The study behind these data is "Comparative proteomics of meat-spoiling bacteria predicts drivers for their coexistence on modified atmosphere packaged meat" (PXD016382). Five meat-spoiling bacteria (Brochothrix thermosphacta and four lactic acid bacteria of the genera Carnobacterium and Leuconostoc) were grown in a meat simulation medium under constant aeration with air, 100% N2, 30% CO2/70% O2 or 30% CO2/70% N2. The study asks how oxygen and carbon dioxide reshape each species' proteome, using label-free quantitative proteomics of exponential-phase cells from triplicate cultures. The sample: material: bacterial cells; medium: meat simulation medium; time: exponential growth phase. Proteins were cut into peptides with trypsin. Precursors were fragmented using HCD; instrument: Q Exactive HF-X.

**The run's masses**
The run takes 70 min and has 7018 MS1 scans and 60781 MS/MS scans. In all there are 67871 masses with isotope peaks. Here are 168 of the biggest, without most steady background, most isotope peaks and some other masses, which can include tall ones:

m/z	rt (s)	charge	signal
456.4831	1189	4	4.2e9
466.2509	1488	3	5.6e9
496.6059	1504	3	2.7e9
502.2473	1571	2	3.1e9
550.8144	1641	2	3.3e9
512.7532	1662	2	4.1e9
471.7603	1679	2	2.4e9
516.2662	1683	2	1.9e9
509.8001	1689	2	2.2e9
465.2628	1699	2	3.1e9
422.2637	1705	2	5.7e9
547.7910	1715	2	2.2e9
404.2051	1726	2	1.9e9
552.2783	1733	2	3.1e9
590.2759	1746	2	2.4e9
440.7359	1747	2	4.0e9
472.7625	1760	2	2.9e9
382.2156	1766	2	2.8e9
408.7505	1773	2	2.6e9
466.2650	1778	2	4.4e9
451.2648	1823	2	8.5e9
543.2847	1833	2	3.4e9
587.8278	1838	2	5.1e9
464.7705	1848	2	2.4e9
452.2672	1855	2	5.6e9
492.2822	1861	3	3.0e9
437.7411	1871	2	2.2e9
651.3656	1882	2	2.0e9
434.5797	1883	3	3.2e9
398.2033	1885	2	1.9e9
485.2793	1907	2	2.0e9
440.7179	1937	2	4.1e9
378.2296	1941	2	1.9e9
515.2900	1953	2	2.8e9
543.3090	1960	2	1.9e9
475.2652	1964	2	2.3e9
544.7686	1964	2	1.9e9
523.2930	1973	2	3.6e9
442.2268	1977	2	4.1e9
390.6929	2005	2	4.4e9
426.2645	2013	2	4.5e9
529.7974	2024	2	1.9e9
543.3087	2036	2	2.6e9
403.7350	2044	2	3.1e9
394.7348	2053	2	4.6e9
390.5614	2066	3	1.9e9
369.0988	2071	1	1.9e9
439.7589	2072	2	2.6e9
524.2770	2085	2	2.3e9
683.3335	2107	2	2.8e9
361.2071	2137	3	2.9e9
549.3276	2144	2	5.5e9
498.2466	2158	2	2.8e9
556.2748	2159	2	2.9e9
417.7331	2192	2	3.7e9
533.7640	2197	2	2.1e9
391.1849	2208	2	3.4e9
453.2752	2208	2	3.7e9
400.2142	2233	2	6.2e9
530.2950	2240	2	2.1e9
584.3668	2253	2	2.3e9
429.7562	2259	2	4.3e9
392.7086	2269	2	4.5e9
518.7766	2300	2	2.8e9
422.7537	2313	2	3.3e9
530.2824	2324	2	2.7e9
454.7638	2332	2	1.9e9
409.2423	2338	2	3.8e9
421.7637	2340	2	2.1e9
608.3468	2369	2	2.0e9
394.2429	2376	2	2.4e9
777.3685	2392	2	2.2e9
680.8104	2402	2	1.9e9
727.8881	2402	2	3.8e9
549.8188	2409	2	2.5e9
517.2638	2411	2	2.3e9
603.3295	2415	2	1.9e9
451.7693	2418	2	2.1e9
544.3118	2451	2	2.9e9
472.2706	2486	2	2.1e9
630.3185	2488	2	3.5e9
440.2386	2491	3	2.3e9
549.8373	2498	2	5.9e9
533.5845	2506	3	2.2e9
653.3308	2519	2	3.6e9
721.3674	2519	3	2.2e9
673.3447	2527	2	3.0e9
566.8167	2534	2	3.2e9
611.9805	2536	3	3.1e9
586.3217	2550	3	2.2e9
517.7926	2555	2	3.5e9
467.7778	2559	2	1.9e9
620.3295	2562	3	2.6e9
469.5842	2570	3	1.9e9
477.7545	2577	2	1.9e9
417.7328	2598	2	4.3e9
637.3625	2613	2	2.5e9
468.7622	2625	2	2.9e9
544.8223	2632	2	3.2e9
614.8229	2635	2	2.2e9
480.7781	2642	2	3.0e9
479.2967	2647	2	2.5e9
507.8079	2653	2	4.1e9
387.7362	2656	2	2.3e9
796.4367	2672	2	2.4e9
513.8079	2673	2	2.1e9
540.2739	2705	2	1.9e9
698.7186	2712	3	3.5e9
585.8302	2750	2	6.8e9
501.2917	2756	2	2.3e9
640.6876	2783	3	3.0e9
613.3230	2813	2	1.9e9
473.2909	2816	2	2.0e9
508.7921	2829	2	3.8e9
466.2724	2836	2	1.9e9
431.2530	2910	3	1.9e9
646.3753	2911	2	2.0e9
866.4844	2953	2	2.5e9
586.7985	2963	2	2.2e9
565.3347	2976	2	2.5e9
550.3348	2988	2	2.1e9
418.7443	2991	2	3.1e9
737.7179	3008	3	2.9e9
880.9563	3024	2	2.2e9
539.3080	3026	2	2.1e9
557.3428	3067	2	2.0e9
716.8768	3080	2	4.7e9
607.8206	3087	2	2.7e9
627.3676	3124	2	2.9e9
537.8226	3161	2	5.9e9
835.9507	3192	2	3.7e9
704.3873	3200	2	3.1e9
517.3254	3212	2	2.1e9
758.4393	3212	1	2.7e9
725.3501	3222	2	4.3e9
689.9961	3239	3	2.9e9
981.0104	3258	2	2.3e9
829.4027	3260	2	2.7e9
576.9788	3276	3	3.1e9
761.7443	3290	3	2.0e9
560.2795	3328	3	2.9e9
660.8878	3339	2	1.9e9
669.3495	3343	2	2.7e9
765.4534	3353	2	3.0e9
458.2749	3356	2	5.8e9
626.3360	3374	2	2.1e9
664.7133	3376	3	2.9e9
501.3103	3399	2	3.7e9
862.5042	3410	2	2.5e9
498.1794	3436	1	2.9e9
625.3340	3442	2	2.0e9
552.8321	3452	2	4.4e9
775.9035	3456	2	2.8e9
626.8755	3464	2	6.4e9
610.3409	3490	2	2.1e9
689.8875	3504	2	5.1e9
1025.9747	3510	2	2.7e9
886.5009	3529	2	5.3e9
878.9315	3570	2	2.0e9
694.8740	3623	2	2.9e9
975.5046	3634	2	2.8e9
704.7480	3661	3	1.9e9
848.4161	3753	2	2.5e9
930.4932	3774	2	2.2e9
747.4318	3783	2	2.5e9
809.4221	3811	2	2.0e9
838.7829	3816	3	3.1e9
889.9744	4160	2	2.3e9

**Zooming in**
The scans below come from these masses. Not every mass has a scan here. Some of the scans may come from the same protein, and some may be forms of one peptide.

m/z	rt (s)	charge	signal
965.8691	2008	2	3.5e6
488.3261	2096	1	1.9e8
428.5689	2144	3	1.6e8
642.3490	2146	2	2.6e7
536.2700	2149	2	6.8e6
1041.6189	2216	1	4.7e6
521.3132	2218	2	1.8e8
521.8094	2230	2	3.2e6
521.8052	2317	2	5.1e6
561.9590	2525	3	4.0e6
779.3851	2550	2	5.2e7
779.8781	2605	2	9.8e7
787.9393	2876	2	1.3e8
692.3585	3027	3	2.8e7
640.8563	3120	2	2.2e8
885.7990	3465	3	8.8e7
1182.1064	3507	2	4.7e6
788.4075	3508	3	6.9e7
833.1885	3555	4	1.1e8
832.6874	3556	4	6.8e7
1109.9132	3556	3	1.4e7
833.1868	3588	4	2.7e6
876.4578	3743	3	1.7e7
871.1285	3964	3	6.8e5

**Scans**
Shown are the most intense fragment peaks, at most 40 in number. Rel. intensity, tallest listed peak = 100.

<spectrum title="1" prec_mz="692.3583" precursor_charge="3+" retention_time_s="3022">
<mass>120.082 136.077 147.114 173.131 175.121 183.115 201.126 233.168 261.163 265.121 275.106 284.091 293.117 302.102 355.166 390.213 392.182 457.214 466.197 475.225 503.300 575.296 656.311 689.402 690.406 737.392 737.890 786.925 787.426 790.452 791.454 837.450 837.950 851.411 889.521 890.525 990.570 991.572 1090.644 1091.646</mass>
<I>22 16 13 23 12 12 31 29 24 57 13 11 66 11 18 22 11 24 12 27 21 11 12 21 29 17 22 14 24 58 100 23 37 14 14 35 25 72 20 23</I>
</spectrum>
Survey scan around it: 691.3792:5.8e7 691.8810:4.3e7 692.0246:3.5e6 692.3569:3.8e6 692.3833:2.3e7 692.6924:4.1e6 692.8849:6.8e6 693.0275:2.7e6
Top hit: LFIYNISPADKQYMSER
Probability correct: 0.90
What each peak is:
mz,ion
120.082,imm F
136.077,imm Y
175.121,y1+
233.168,a2+
261.163,b2+
656.311,y11++
851.411,y14++

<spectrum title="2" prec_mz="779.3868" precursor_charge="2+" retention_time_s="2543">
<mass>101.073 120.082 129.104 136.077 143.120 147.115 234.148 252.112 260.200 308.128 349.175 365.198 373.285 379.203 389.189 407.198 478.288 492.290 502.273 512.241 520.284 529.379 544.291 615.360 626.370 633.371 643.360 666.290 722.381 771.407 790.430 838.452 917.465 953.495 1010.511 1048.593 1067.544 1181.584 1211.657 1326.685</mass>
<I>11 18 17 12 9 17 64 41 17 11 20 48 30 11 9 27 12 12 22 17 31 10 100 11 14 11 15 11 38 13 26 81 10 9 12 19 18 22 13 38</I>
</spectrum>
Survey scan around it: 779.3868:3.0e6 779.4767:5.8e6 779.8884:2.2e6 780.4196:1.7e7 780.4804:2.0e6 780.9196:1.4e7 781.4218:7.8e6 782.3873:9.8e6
Top hit: FTQNGGYFVPNTGR
Probability correct: 0.99
What each peak is:
mz,ion
101.073,imm Q
120.082,imm F
136.077,imm Y
544.291,y5+
643.360,y6+
790.430,y7+
953.495,y8+
1010.511,y9+
1067.544,y10+
1181.584,y11+

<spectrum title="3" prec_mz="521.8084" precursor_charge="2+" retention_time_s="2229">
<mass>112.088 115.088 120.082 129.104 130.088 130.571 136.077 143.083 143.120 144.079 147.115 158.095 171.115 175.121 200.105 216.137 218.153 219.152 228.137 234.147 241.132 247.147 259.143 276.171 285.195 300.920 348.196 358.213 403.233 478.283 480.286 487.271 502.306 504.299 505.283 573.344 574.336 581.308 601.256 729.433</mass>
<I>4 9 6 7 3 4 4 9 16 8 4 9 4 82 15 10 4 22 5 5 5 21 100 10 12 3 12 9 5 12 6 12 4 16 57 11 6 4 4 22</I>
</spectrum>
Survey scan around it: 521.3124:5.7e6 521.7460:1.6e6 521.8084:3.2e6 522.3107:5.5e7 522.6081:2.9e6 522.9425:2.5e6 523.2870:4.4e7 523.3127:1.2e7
Top hit: unassigned

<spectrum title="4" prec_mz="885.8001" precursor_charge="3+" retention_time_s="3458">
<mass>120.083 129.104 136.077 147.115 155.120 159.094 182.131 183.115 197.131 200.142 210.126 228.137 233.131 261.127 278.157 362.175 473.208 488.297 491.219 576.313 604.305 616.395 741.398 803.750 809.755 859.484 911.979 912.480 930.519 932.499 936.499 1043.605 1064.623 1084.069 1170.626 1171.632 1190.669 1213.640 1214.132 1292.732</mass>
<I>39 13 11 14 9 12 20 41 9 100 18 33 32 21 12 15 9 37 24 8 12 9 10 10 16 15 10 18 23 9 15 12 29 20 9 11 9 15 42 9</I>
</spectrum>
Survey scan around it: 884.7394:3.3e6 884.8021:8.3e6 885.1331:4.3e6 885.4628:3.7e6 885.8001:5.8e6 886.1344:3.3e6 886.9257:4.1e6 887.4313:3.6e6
Top hit: QVPYTEITSDDLTFLANEKPIMK at M+2
Probability correct: 0.90
What each peak is:
mz,ion
120.083,imm F
129.104,y1-H2O+
136.077,imm Y
147.115,y1+
197.131,internal VP
200.142,a2+
210.126,b2-H2O+
228.137,b2+
261.127,y2-NH3+
278.157,y2+
362.175,internal PYT
488.297,y4+
491.219,internal PYTE
604.305,internal PYTEI
616.395,y5+
859.484,y7+
911.979,y16++
912.480,y16++ isotope
930.519,y8+
1043.605,y9+
1190.669,y10+

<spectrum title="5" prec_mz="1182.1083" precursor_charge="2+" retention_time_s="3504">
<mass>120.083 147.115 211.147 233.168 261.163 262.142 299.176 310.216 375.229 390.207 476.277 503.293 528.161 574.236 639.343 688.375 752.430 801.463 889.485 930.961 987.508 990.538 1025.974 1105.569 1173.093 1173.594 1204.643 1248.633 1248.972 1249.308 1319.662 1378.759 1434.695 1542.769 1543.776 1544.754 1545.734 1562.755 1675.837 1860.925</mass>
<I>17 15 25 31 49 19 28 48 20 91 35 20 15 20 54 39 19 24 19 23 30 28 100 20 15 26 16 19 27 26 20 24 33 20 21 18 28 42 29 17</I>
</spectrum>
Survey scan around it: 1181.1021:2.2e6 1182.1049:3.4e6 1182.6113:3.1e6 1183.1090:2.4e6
Top hit: IFELGQIQDDVDTHIYTLDK
Probability correct: 0.99
What each peak is:
mz,ion
120.083,imm F
147.115,y1+
233.168,a2+
261.163,b2+
262.142,y2+
299.176,internal LGQ
375.229,y3+
390.207,b3+
476.277,y4+
503.293,b4+
639.343,y5+
688.375,b6+
752.430,y6+
801.463,b7+
889.485,y7+
930.961,y16++
987.508,y17++
990.538,y8+
1105.569,y9+
1173.093,precursor-H2O++
1173.594,precursor-NH3++
1204.643,y10+
1319.662,y11+
1434.695,y12+
1544.754,y13-H2O+
1545.734,y13-NH3+
1562.755,y13+
1675.837,y14+
1860.925,y16+

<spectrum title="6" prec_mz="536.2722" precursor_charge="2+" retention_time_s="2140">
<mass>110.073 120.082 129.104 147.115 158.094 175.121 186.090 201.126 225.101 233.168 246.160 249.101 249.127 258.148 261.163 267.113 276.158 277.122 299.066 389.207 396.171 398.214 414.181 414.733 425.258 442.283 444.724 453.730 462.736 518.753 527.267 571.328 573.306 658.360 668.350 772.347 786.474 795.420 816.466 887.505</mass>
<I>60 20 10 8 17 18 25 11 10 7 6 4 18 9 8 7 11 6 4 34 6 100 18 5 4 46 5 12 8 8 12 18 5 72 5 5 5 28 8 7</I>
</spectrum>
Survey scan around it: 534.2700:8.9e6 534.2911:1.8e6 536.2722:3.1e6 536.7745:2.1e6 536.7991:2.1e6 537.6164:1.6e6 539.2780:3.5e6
Top hit: FEHSEPAVR
Probability correct: 0.99
What each peak is:
mz,ion
110.073,imm H
120.082,imm F
158.094,y1-NH3+
175.121,y1+
225.101,internal HS
249.101,internal EH-H2O
249.127,a2+
267.113,internal EH
277.122,b2+
389.207,y7-H2O++
396.171,b3-H2O+
398.214,y7++
414.181,b3+
425.258,y4-NH3+
442.283,y4+
453.730,y8-H2O++
462.736,y8++
527.267,precursor-H2O++
571.328,y5+
658.360,y6+
795.420,y7+

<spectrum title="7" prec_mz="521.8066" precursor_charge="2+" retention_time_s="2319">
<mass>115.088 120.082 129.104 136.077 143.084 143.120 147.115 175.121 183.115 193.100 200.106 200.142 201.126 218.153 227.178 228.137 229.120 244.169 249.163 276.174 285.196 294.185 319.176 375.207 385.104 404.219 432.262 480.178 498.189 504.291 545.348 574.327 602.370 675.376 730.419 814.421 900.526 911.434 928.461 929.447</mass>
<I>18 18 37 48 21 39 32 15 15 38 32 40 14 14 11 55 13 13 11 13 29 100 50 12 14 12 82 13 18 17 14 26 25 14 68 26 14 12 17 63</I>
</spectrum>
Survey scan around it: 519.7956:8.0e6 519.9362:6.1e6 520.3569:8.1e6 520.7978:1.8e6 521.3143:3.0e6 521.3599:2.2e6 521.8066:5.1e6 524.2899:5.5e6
Top hit: AAGIGVAVAN(+0.98)AK
Probability correct: 0.98
What each peak is:
mz,ion
115.088,a2+
129.104,y1-H2O+
143.084,b2+
147.115,y1+
200.106,b3+
200.142,y2-H2O+
201.126,y2-NH3+
218.153,y2+
228.137,internal GIG
404.219,y4+
574.327,y6+
730.419,y8+
900.526,y10+

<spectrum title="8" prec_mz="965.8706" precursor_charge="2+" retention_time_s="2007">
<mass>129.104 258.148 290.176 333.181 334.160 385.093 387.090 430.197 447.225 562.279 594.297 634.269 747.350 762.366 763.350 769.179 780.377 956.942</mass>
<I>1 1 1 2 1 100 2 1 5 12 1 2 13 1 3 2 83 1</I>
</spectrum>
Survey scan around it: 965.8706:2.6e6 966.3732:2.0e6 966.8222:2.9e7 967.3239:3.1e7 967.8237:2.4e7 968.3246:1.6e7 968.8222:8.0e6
Top hit: unidentified

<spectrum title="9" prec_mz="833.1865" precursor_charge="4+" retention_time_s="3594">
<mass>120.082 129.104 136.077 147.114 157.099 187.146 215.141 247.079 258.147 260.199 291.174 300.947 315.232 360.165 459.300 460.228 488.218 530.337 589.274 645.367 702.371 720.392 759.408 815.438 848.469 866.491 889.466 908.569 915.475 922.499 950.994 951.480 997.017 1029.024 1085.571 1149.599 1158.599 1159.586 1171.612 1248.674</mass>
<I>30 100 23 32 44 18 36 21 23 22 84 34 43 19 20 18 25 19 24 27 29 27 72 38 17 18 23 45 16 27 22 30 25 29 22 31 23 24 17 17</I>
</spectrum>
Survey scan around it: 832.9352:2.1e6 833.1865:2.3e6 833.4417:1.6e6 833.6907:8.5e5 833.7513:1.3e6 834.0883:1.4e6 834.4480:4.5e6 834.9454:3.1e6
Top hit: GVTGLELADILHIDHDNTAALGDNLNDAAQIK at M+2
Probability correct: 0.80
Alternative assignments: GVTGLELADILHIDHDNTAALGDN(+0.98)LNDAAQIK at M+1 (confidence 0.10)
What each peak is under the best match:
mz,ion
129.104,a2+
147.114,y1+
157.099,b2+
258.147,b3+
260.199,y2+
459.300,y4+
530.337,y5+
645.367,y6+
759.408,y7+
1029.024,b20++
1085.571,b21++
1158.599,y11+
1171.612,b23++

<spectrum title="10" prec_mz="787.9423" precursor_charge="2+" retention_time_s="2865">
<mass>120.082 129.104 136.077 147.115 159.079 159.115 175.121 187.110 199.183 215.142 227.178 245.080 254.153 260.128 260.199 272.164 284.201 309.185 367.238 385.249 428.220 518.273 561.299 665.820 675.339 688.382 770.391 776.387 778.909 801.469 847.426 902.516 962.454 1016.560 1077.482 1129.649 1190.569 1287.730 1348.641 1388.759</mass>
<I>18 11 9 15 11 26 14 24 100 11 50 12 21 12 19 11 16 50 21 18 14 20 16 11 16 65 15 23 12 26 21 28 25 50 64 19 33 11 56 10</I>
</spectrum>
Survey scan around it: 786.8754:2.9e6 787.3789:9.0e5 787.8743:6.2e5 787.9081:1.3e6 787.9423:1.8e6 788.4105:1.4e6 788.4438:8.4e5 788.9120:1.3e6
Top hit: SVTGTLNTLGLNQTR
Probability correct: 0.99
What each peak is:
mz,ion
159.115,a2+
175.121,y1+
187.110,b2+
254.153,internal GTL-H2O
260.128,internal TGT
272.164,internal GTL
428.220,b5-H2O+
518.273,y4+
688.382,y6+
801.469,y7+
902.516,y8+
1016.560,y9+
1129.649,y10+
1287.730,y12+
1388.759,y13+
Probable second peptide in the scan: LLGTLDDATNADDLK [z=2] - y1+ 147.115, b2+ 227.178, y2+ 260.199, b3+ 284.201, b4+ 385.249, y5+ 561.299, y6+ 675.339, y7+ 776.387, y8+ 847.426, y9+ 962.454, y10+ 1077.482, y11+ 1190.569, y13+ 1348.641

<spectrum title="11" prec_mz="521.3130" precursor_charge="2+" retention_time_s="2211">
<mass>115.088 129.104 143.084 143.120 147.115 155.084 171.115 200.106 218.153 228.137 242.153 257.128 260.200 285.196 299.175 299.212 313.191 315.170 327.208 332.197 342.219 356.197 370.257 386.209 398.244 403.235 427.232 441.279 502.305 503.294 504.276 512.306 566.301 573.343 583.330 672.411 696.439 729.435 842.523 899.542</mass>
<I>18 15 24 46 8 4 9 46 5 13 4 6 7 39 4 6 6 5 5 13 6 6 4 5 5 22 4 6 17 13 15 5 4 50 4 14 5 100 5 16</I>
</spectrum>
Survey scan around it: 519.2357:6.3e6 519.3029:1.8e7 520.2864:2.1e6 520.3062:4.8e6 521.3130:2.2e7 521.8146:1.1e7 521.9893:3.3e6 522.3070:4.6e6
Against scan 7, the neutral mass is about 0.99 Da lighter. Recurring here: that scan's b2+, b3+, y1+ and y2+. Moved by the same mass: that scan's y4+ to 403.235, y6+ to 573.343, y8+ to 729.435, y10+ to 899.542.
Top hit: AAGIGVAVANAK
Probability correct: 0.99
What each peak is:
mz,ion
115.088,a2+
129.104,y1-H2O+
143.084,b2+
143.120,internal GI-CO
147.115,y1+
171.115,internal GI
200.106,b3+
218.153,y2+
228.137,internal GIG
242.153,internal AGI
257.128,internal ANA
285.196,a4+
299.175,internal AGIG
313.191,b4+
315.170,y3-NH3+
327.208,internal GIGV
332.197,y3+
356.197,internal AVAN
386.209,y4-NH3+
403.235,y4+
502.305,y5+
512.306,precursor-H2O++
573.343,y6+
672.411,y7+
729.435,y8+
842.523,y9+
899.542,y10+

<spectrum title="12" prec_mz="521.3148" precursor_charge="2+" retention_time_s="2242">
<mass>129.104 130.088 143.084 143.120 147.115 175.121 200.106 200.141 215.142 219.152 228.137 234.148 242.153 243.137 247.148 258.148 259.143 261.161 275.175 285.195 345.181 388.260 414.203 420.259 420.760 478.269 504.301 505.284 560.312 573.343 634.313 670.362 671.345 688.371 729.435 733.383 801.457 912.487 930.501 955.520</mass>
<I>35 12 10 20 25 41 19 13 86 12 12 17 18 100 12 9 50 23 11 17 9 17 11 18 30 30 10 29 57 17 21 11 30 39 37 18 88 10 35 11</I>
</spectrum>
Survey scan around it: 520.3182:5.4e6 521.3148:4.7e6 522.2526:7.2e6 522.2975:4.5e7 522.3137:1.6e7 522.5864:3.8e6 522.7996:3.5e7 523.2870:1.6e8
Same precursor as scan 11. The peaks in common include that scan's b2+, b3+, y1+, y6+ and y8+.
Top hit: AAGIGVAVANAK
Probability correct: 0.90
What each peak is:
mz,ion
129.104,y1-H2O+
130.088,y1-NH3+
143.084,b2+
147.115,y1+
200.106,b3+
200.141,y2-H2O+
573.343,y6+
729.435,y8+
Probable second peptide in the scan: IEIQGDLQK [z=2] - b2+ 243.137, y2+ 275.175, y3+ 388.260, y5+ 560.312, y6+ 688.371, y7+ 801.457, y8+ 930.501

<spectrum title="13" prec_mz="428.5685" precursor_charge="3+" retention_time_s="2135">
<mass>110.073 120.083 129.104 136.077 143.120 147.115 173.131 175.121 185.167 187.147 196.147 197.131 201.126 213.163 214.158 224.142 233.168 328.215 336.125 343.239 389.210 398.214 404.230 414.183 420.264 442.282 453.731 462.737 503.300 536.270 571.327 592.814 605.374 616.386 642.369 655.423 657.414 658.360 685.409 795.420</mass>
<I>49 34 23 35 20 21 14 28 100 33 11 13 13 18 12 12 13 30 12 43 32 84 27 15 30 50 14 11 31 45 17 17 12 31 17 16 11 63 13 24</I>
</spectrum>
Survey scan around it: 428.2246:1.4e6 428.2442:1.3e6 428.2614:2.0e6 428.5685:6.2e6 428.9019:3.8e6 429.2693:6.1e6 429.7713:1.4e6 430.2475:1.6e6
Compared with scan 6, the neutral mass is about 212.15 Da heavier. The peaks in common include that scan's y1+, y4+, y5+, y6+, y7+, y7++ and y8++.
Top hit: VIFEHSEPAVR
Probability correct: 0.99
What each peak is:
mz,ion
110.073,imm H
120.083,imm F
175.121,y1+
185.167,a2+
213.163,b2+
389.210,y7-H2O++
398.214,y7++
414.183,internal FEH
442.282,y4+
453.731,y8-H2O++
462.737,y8++
536.270,y9++
571.327,y5+
592.814,y10++
658.360,y6+
795.420,y7+

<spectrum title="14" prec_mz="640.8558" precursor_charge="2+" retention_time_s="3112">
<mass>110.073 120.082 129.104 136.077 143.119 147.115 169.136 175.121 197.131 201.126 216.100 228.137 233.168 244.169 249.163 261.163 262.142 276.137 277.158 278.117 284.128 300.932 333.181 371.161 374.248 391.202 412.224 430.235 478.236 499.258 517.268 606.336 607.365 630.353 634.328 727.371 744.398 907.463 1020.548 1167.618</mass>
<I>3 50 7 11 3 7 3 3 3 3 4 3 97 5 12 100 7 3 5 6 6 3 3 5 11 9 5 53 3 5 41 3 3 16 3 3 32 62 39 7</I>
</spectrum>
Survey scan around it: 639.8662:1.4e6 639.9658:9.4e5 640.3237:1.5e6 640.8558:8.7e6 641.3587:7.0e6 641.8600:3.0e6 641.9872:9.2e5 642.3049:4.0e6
Top hit: LFIYNISPADK
Probability correct: 0.99
What each peak is:
mz,ion
120.082,imm F
129.104,y1-H2O+
136.077,imm Y
147.115,y1+
201.126,internal IS
228.137,internal NI
233.168,a2+
249.163,internal IY-CO
261.163,b2+
262.142,y2+
277.158,internal IY
278.117,internal YN
284.128,internal PAD
333.181,y3+
371.161,internal SPAD
374.248,b3+
391.202,internal IYN
412.224,y4-H2O+
430.235,y4+
478.236,internal YNIS
499.258,y5-H2O+
517.268,y5+
630.353,y6+
634.328,b5-NH3+
727.371,y7-NH3+
744.398,y7+
907.463,y8+
1020.548,y9+
1167.618,y10+

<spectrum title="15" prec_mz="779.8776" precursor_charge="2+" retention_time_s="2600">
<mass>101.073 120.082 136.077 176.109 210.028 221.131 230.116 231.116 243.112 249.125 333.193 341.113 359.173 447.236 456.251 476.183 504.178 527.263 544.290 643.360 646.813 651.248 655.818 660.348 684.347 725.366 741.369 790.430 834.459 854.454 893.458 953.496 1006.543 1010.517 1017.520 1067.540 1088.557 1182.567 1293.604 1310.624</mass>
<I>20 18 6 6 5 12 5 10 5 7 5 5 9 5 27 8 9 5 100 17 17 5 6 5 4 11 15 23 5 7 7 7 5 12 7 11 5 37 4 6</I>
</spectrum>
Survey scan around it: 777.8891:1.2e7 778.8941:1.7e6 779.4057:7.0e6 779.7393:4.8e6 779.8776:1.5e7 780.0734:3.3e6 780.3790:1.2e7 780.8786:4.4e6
Compared with scan 2, the neutral mass is about 0.98 Da heavier. The peaks in common include that scan's y5+, y6+, y7+, y8+, y9+ and y10+. Moved by the same mass: scan 2's y11+ to 1182.567.
Top hit: FTQN(+0.98)GGYFVPNTGR
Probability correct: 0.99
What each peak is:
mz,ion
101.073,imm Q
120.082,imm F
136.077,imm Y
221.131,a2+
230.116,internal TQ
231.116,b2-H2O+
249.125,b2+
333.193,y3+
359.173,b3-H2O+
447.236,y4+
527.263,y5-NH3+
544.290,y5+
643.360,y6+
646.813,y12-H2O++
655.818,y12++
790.430,y7+
953.496,y8+
1010.517,y9+
1067.540,y10+
1182.567,y11+
1293.604,y12-NH3+
1310.624,y12+

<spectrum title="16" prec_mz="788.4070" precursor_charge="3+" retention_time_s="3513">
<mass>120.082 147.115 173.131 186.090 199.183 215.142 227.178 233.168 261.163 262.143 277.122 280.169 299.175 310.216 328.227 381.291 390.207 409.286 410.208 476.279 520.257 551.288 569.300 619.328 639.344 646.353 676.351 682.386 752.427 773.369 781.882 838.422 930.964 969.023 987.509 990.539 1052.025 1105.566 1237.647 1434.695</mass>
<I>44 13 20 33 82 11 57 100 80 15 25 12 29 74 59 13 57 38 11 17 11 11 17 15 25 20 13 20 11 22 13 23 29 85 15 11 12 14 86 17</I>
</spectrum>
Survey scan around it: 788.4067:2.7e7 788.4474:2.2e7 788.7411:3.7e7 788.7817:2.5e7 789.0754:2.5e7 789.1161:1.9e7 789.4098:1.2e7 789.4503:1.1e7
Same neutral mass as scan 5, in a different charge state and at about the same time. Shared peaks include scan 5's y4+, y5+, y6+, y8+, y9+, y12+, y16++ and y17++.
Top hit: IFELGQIQDDVDTHIYTLDK
Probability correct: 0.99
What each peak is:
mz,ion
120.082,imm F
147.115,y1+
186.090,internal GQ
215.142,internal TL
233.168,a2+
261.163,b2+
262.143,y2+
277.122,internal FE
299.175,internal LGQ
390.207,b3+
476.279,y4+
639.344,y5+
752.427,y6+
773.369,y13-NH3++
781.882,y13++
838.422,y14++
930.964,y16++
987.509,y17++
990.539,y8+
1052.025,y18++
1105.566,y9+
1434.695,y12+

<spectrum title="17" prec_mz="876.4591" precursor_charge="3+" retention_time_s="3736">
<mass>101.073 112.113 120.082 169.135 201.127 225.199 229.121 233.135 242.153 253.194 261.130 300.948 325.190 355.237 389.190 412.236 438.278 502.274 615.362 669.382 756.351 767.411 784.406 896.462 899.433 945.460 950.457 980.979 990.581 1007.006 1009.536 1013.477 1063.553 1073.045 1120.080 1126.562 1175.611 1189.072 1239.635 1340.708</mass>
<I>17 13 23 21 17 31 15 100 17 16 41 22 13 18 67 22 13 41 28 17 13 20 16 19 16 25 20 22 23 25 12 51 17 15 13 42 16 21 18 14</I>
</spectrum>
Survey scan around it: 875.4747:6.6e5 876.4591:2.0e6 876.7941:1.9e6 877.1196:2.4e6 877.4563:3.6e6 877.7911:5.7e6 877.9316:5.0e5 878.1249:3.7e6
Top hit: M(+15.99)IQLILSDLDETLLNDDGSIHQK
Probability correct: 0.99
What each peak is:
mz,ion
101.073,imm Q
201.127,internal LS
229.121,internal DL
233.135,a2+
242.153,internal IQ
261.130,b2+
325.190,b3-CH4SO+
355.237,internal IQL
389.190,b3+
412.236,y3+
438.278,b4-CH4SO+
502.274,b4+
615.362,b5+
669.382,y6+
784.406,y7+
899.433,y8+
950.457,y17++
1007.006,y18++
1013.477,y9+
1063.553,y19++
1120.080,y20++
1126.562,y10+
1175.611,y21-NH3++
1239.635,y11+
1340.708,y12+

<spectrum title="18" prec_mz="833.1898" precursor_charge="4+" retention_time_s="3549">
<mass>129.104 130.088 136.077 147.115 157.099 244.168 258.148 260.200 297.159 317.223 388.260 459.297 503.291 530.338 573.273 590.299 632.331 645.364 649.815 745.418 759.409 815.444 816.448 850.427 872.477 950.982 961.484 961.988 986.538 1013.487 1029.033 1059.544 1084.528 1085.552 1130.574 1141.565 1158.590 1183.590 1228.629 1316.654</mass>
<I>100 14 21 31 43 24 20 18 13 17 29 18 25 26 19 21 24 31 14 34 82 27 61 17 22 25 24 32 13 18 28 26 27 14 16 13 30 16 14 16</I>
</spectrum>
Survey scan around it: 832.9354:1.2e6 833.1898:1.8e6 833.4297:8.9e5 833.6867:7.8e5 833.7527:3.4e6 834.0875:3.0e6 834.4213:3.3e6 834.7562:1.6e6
Top hit: GVTGLELADILHIDHDNTAALGDNLNDAAQIK at M+2
Probability correct: 0.90
What each peak is:
mz,ion
129.104,a2+
130.088,y1-NH3+
147.115,y1+
157.099,b2+
258.148,b3+
260.200,y2+
297.159,b4-H2O+
388.260,y3+
459.297,y4+
530.338,y5+
645.364,y6+
759.409,y7+
986.538,y9+
1029.033,b20++
1141.565,y11-NH3+
1158.590,y11+
1228.629,b24++

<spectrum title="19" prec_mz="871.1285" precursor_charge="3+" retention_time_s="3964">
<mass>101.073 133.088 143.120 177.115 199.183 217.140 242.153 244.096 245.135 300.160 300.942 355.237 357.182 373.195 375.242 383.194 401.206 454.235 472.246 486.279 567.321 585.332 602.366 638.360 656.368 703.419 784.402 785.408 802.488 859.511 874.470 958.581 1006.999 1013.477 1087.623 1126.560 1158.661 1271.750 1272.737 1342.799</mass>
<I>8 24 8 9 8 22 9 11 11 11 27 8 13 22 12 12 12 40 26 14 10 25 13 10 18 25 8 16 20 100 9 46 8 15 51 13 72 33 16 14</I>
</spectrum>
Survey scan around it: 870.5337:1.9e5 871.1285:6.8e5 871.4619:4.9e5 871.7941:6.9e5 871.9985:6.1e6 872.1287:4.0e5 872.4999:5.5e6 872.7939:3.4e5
Relative to scan 17, the neutral mass is about 15.99 Da lighter. The peaks in common include that scan's y7+, y9+, y10+ and y18++. Shifted by that mass: scan 17's b2+ to 245.135, b3+ to 373.195, b4+ to 486.279.
Top hit: MIQLILSDLDETLLNDDGSIHQK
Probability correct: 0.90
What each peak is:
mz,ion
101.073,imm Q
217.140,a2+
245.135,b2+
373.195,b3+
486.279,b4+
784.402,y7+
1006.999,y18++
1013.477,y9+
1126.560,y10+
Probable second peptide in the scan: DALTALAEVGVTNLSLR [z=2] - b3+ 300.160, y3+ 375.242, b4+ 401.206, b5+ 472.246, b6+ 585.332, y5+ 602.366, b7+ 656.368, y6+ 703.419, b8+ 785.408, y7+ 802.488, y8+ 859.511, y9+ 958.581, y10+ 1087.623, y11+ 1158.661, y12+ 1271.750

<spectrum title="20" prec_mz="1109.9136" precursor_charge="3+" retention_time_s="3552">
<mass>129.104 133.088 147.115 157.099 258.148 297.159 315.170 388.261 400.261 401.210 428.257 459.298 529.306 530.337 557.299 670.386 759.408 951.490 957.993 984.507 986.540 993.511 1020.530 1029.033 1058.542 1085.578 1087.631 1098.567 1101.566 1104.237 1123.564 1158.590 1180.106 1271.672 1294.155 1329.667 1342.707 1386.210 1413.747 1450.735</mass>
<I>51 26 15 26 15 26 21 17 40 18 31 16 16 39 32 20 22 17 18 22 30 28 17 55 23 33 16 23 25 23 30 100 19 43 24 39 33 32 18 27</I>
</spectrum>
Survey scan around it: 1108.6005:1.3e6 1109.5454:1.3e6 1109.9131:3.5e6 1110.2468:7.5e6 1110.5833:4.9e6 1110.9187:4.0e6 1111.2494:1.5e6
Top hit: GVTGLELADILHIDHDNTAALGDNLNDAAQIK
Probability correct: 0.99
What each peak is:
mz,ion
129.104,a2+
147.115,y1+
157.099,b2+
258.148,b3+
297.159,b4-H2O+
315.170,b4+
388.261,y3+
400.261,a5+
401.210,internal TGLE
428.257,b5+
459.298,y4+
529.306,a6+
530.337,y5+
557.299,b6+
670.386,b7+
759.408,y7+
957.993,b18++
984.507,b19-H2O++
986.540,y9+
993.511,b19++
1020.530,b20-NH3++
1029.033,b20++
1085.578,b21++
1101.566,y10+
1104.237,precursor-NH3+++
1123.564,y21++
1158.590,y11+
1180.106,y22++
1271.672,y12+
1294.155,y24++
1329.667,y25++
1342.707,y13+
1386.210,y26++
1413.747,y14+
1450.735,y27++

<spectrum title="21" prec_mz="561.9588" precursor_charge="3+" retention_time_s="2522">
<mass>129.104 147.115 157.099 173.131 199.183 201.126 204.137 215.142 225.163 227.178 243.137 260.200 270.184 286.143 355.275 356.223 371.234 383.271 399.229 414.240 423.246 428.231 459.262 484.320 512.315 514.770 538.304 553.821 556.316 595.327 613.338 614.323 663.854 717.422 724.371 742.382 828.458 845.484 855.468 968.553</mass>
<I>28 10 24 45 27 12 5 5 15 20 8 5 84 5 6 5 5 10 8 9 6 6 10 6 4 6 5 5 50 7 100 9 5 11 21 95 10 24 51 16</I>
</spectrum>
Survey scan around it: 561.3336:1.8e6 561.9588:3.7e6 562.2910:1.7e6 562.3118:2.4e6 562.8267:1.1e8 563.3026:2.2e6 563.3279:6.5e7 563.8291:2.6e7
Top hit: EEVVAQHNMSLDLAK
Probability correct: 0.90
What each peak is:
mz,ion
129.104,y1-H2O+
147.115,y1+
201.126,y2-NH3+
514.770,y9++
614.323,y11++
663.854,y12++

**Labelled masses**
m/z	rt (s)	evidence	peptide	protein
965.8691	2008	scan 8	not assigned	-
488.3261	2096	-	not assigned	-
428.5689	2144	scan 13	VIFEHSEPAVR	Cof-type HAD-IIB family hydrolase (A0AB35G046)
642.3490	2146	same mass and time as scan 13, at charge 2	VIFEHSEPAVR	Cof-type HAD-IIB family hydrolase (A0AB35G046)
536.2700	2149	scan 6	FEHSEPAVR	Cof-type HAD-IIB family hydrolase (A0AB35G046)
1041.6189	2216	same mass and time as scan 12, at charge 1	AAGIGVAVANAK	Cof-type HAD-IIB family hydrolase (A0AB35G046)
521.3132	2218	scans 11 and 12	AAGIGVAVANAK	Cof-type HAD-IIB family hydrolase (A0AB35G046)
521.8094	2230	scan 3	not assigned	-
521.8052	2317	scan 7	AAGIGVAVAN(+0.98)AK	Cof-type HAD-IIB family hydrolase (A0AB35G046)
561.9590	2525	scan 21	EEVVAQHNMSLDLAK	Cof-type HAD-IIB family hydrolase (A0AB35G046)
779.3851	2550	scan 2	FTQNGGYFVPNTGR	Cof-type HAD-IIB family hydrolase (A0AB35G046)
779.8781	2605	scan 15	FTQN(+0.98)GGYFVPNTGR	Cof-type HAD-IIB family hydrolase (A0AB35G046)
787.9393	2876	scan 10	SVTGTLNTLGLNQTR	Cof-type HAD-IIB family hydrolase (A0AB35G046)
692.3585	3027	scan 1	LFIYNISPADKQYMSER	Cof-type HAD-IIB family hydrolase (A0AB35G046)
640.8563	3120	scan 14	LFIYNISPADK	Cof-type HAD-IIB family hydrolase (A0AB35G046)
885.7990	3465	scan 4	QVPYTEITSDDLTFLANEKPIMK at M+2	Cof-type HAD-IIB family hydrolase (A0AB35G046)
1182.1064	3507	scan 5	IFELGQIQDDVDTHIYTLDK	Cof-type HAD-IIB family hydrolase (A0AB35G046)
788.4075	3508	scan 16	IFELGQIQDDVDTHIYTLDK	Cof-type HAD-IIB family hydrolase (A0AB35G046)
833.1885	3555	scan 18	GVTGLELADILHIDHDNTAALGDNLNDAAQIK at M+2	Cof-type HAD-IIB family hydrolase (A0AB35G046)
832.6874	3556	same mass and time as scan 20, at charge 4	GVTGLELADILHIDHDNTAALGDNLNDAAQIK	Cof-type HAD-IIB family hydrolase (A0AB35G046)
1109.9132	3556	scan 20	GVTGLELADILHIDHDNTAALGDNLNDAAQIK	Cof-type HAD-IIB family hydrolase (A0AB35G046)
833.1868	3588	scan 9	GVTGLELADILHIDHDNTAALGDNLNDAAQIK at M+2 (uncertain)	Cof-type HAD-IIB family hydrolase (A0AB35G046)
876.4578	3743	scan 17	M(+15.99)IQLILSDLDETLLNDDGSIHQK	Cof-type HAD-IIB family hydrolase (A0AB35G046)
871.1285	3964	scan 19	MIQLILSDLDETLLNDDGSIHQK	Cof-type HAD-IIB family hydrolase (A0AB35G046)

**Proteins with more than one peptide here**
- Scans 1, 2, 4, 5, 6, 7, 9, 10, 11, 12, 13, 14, 15, 16, 17, 18, 19, 20 and 21: 12 peptides of Cof-type HAD-IIB family hydrolase (KII88_07075, A0AB35G046). These scans cover residues 1-23, 31-44, 48-62, 82-96, 98-168 and 203-246 of its 275 residues.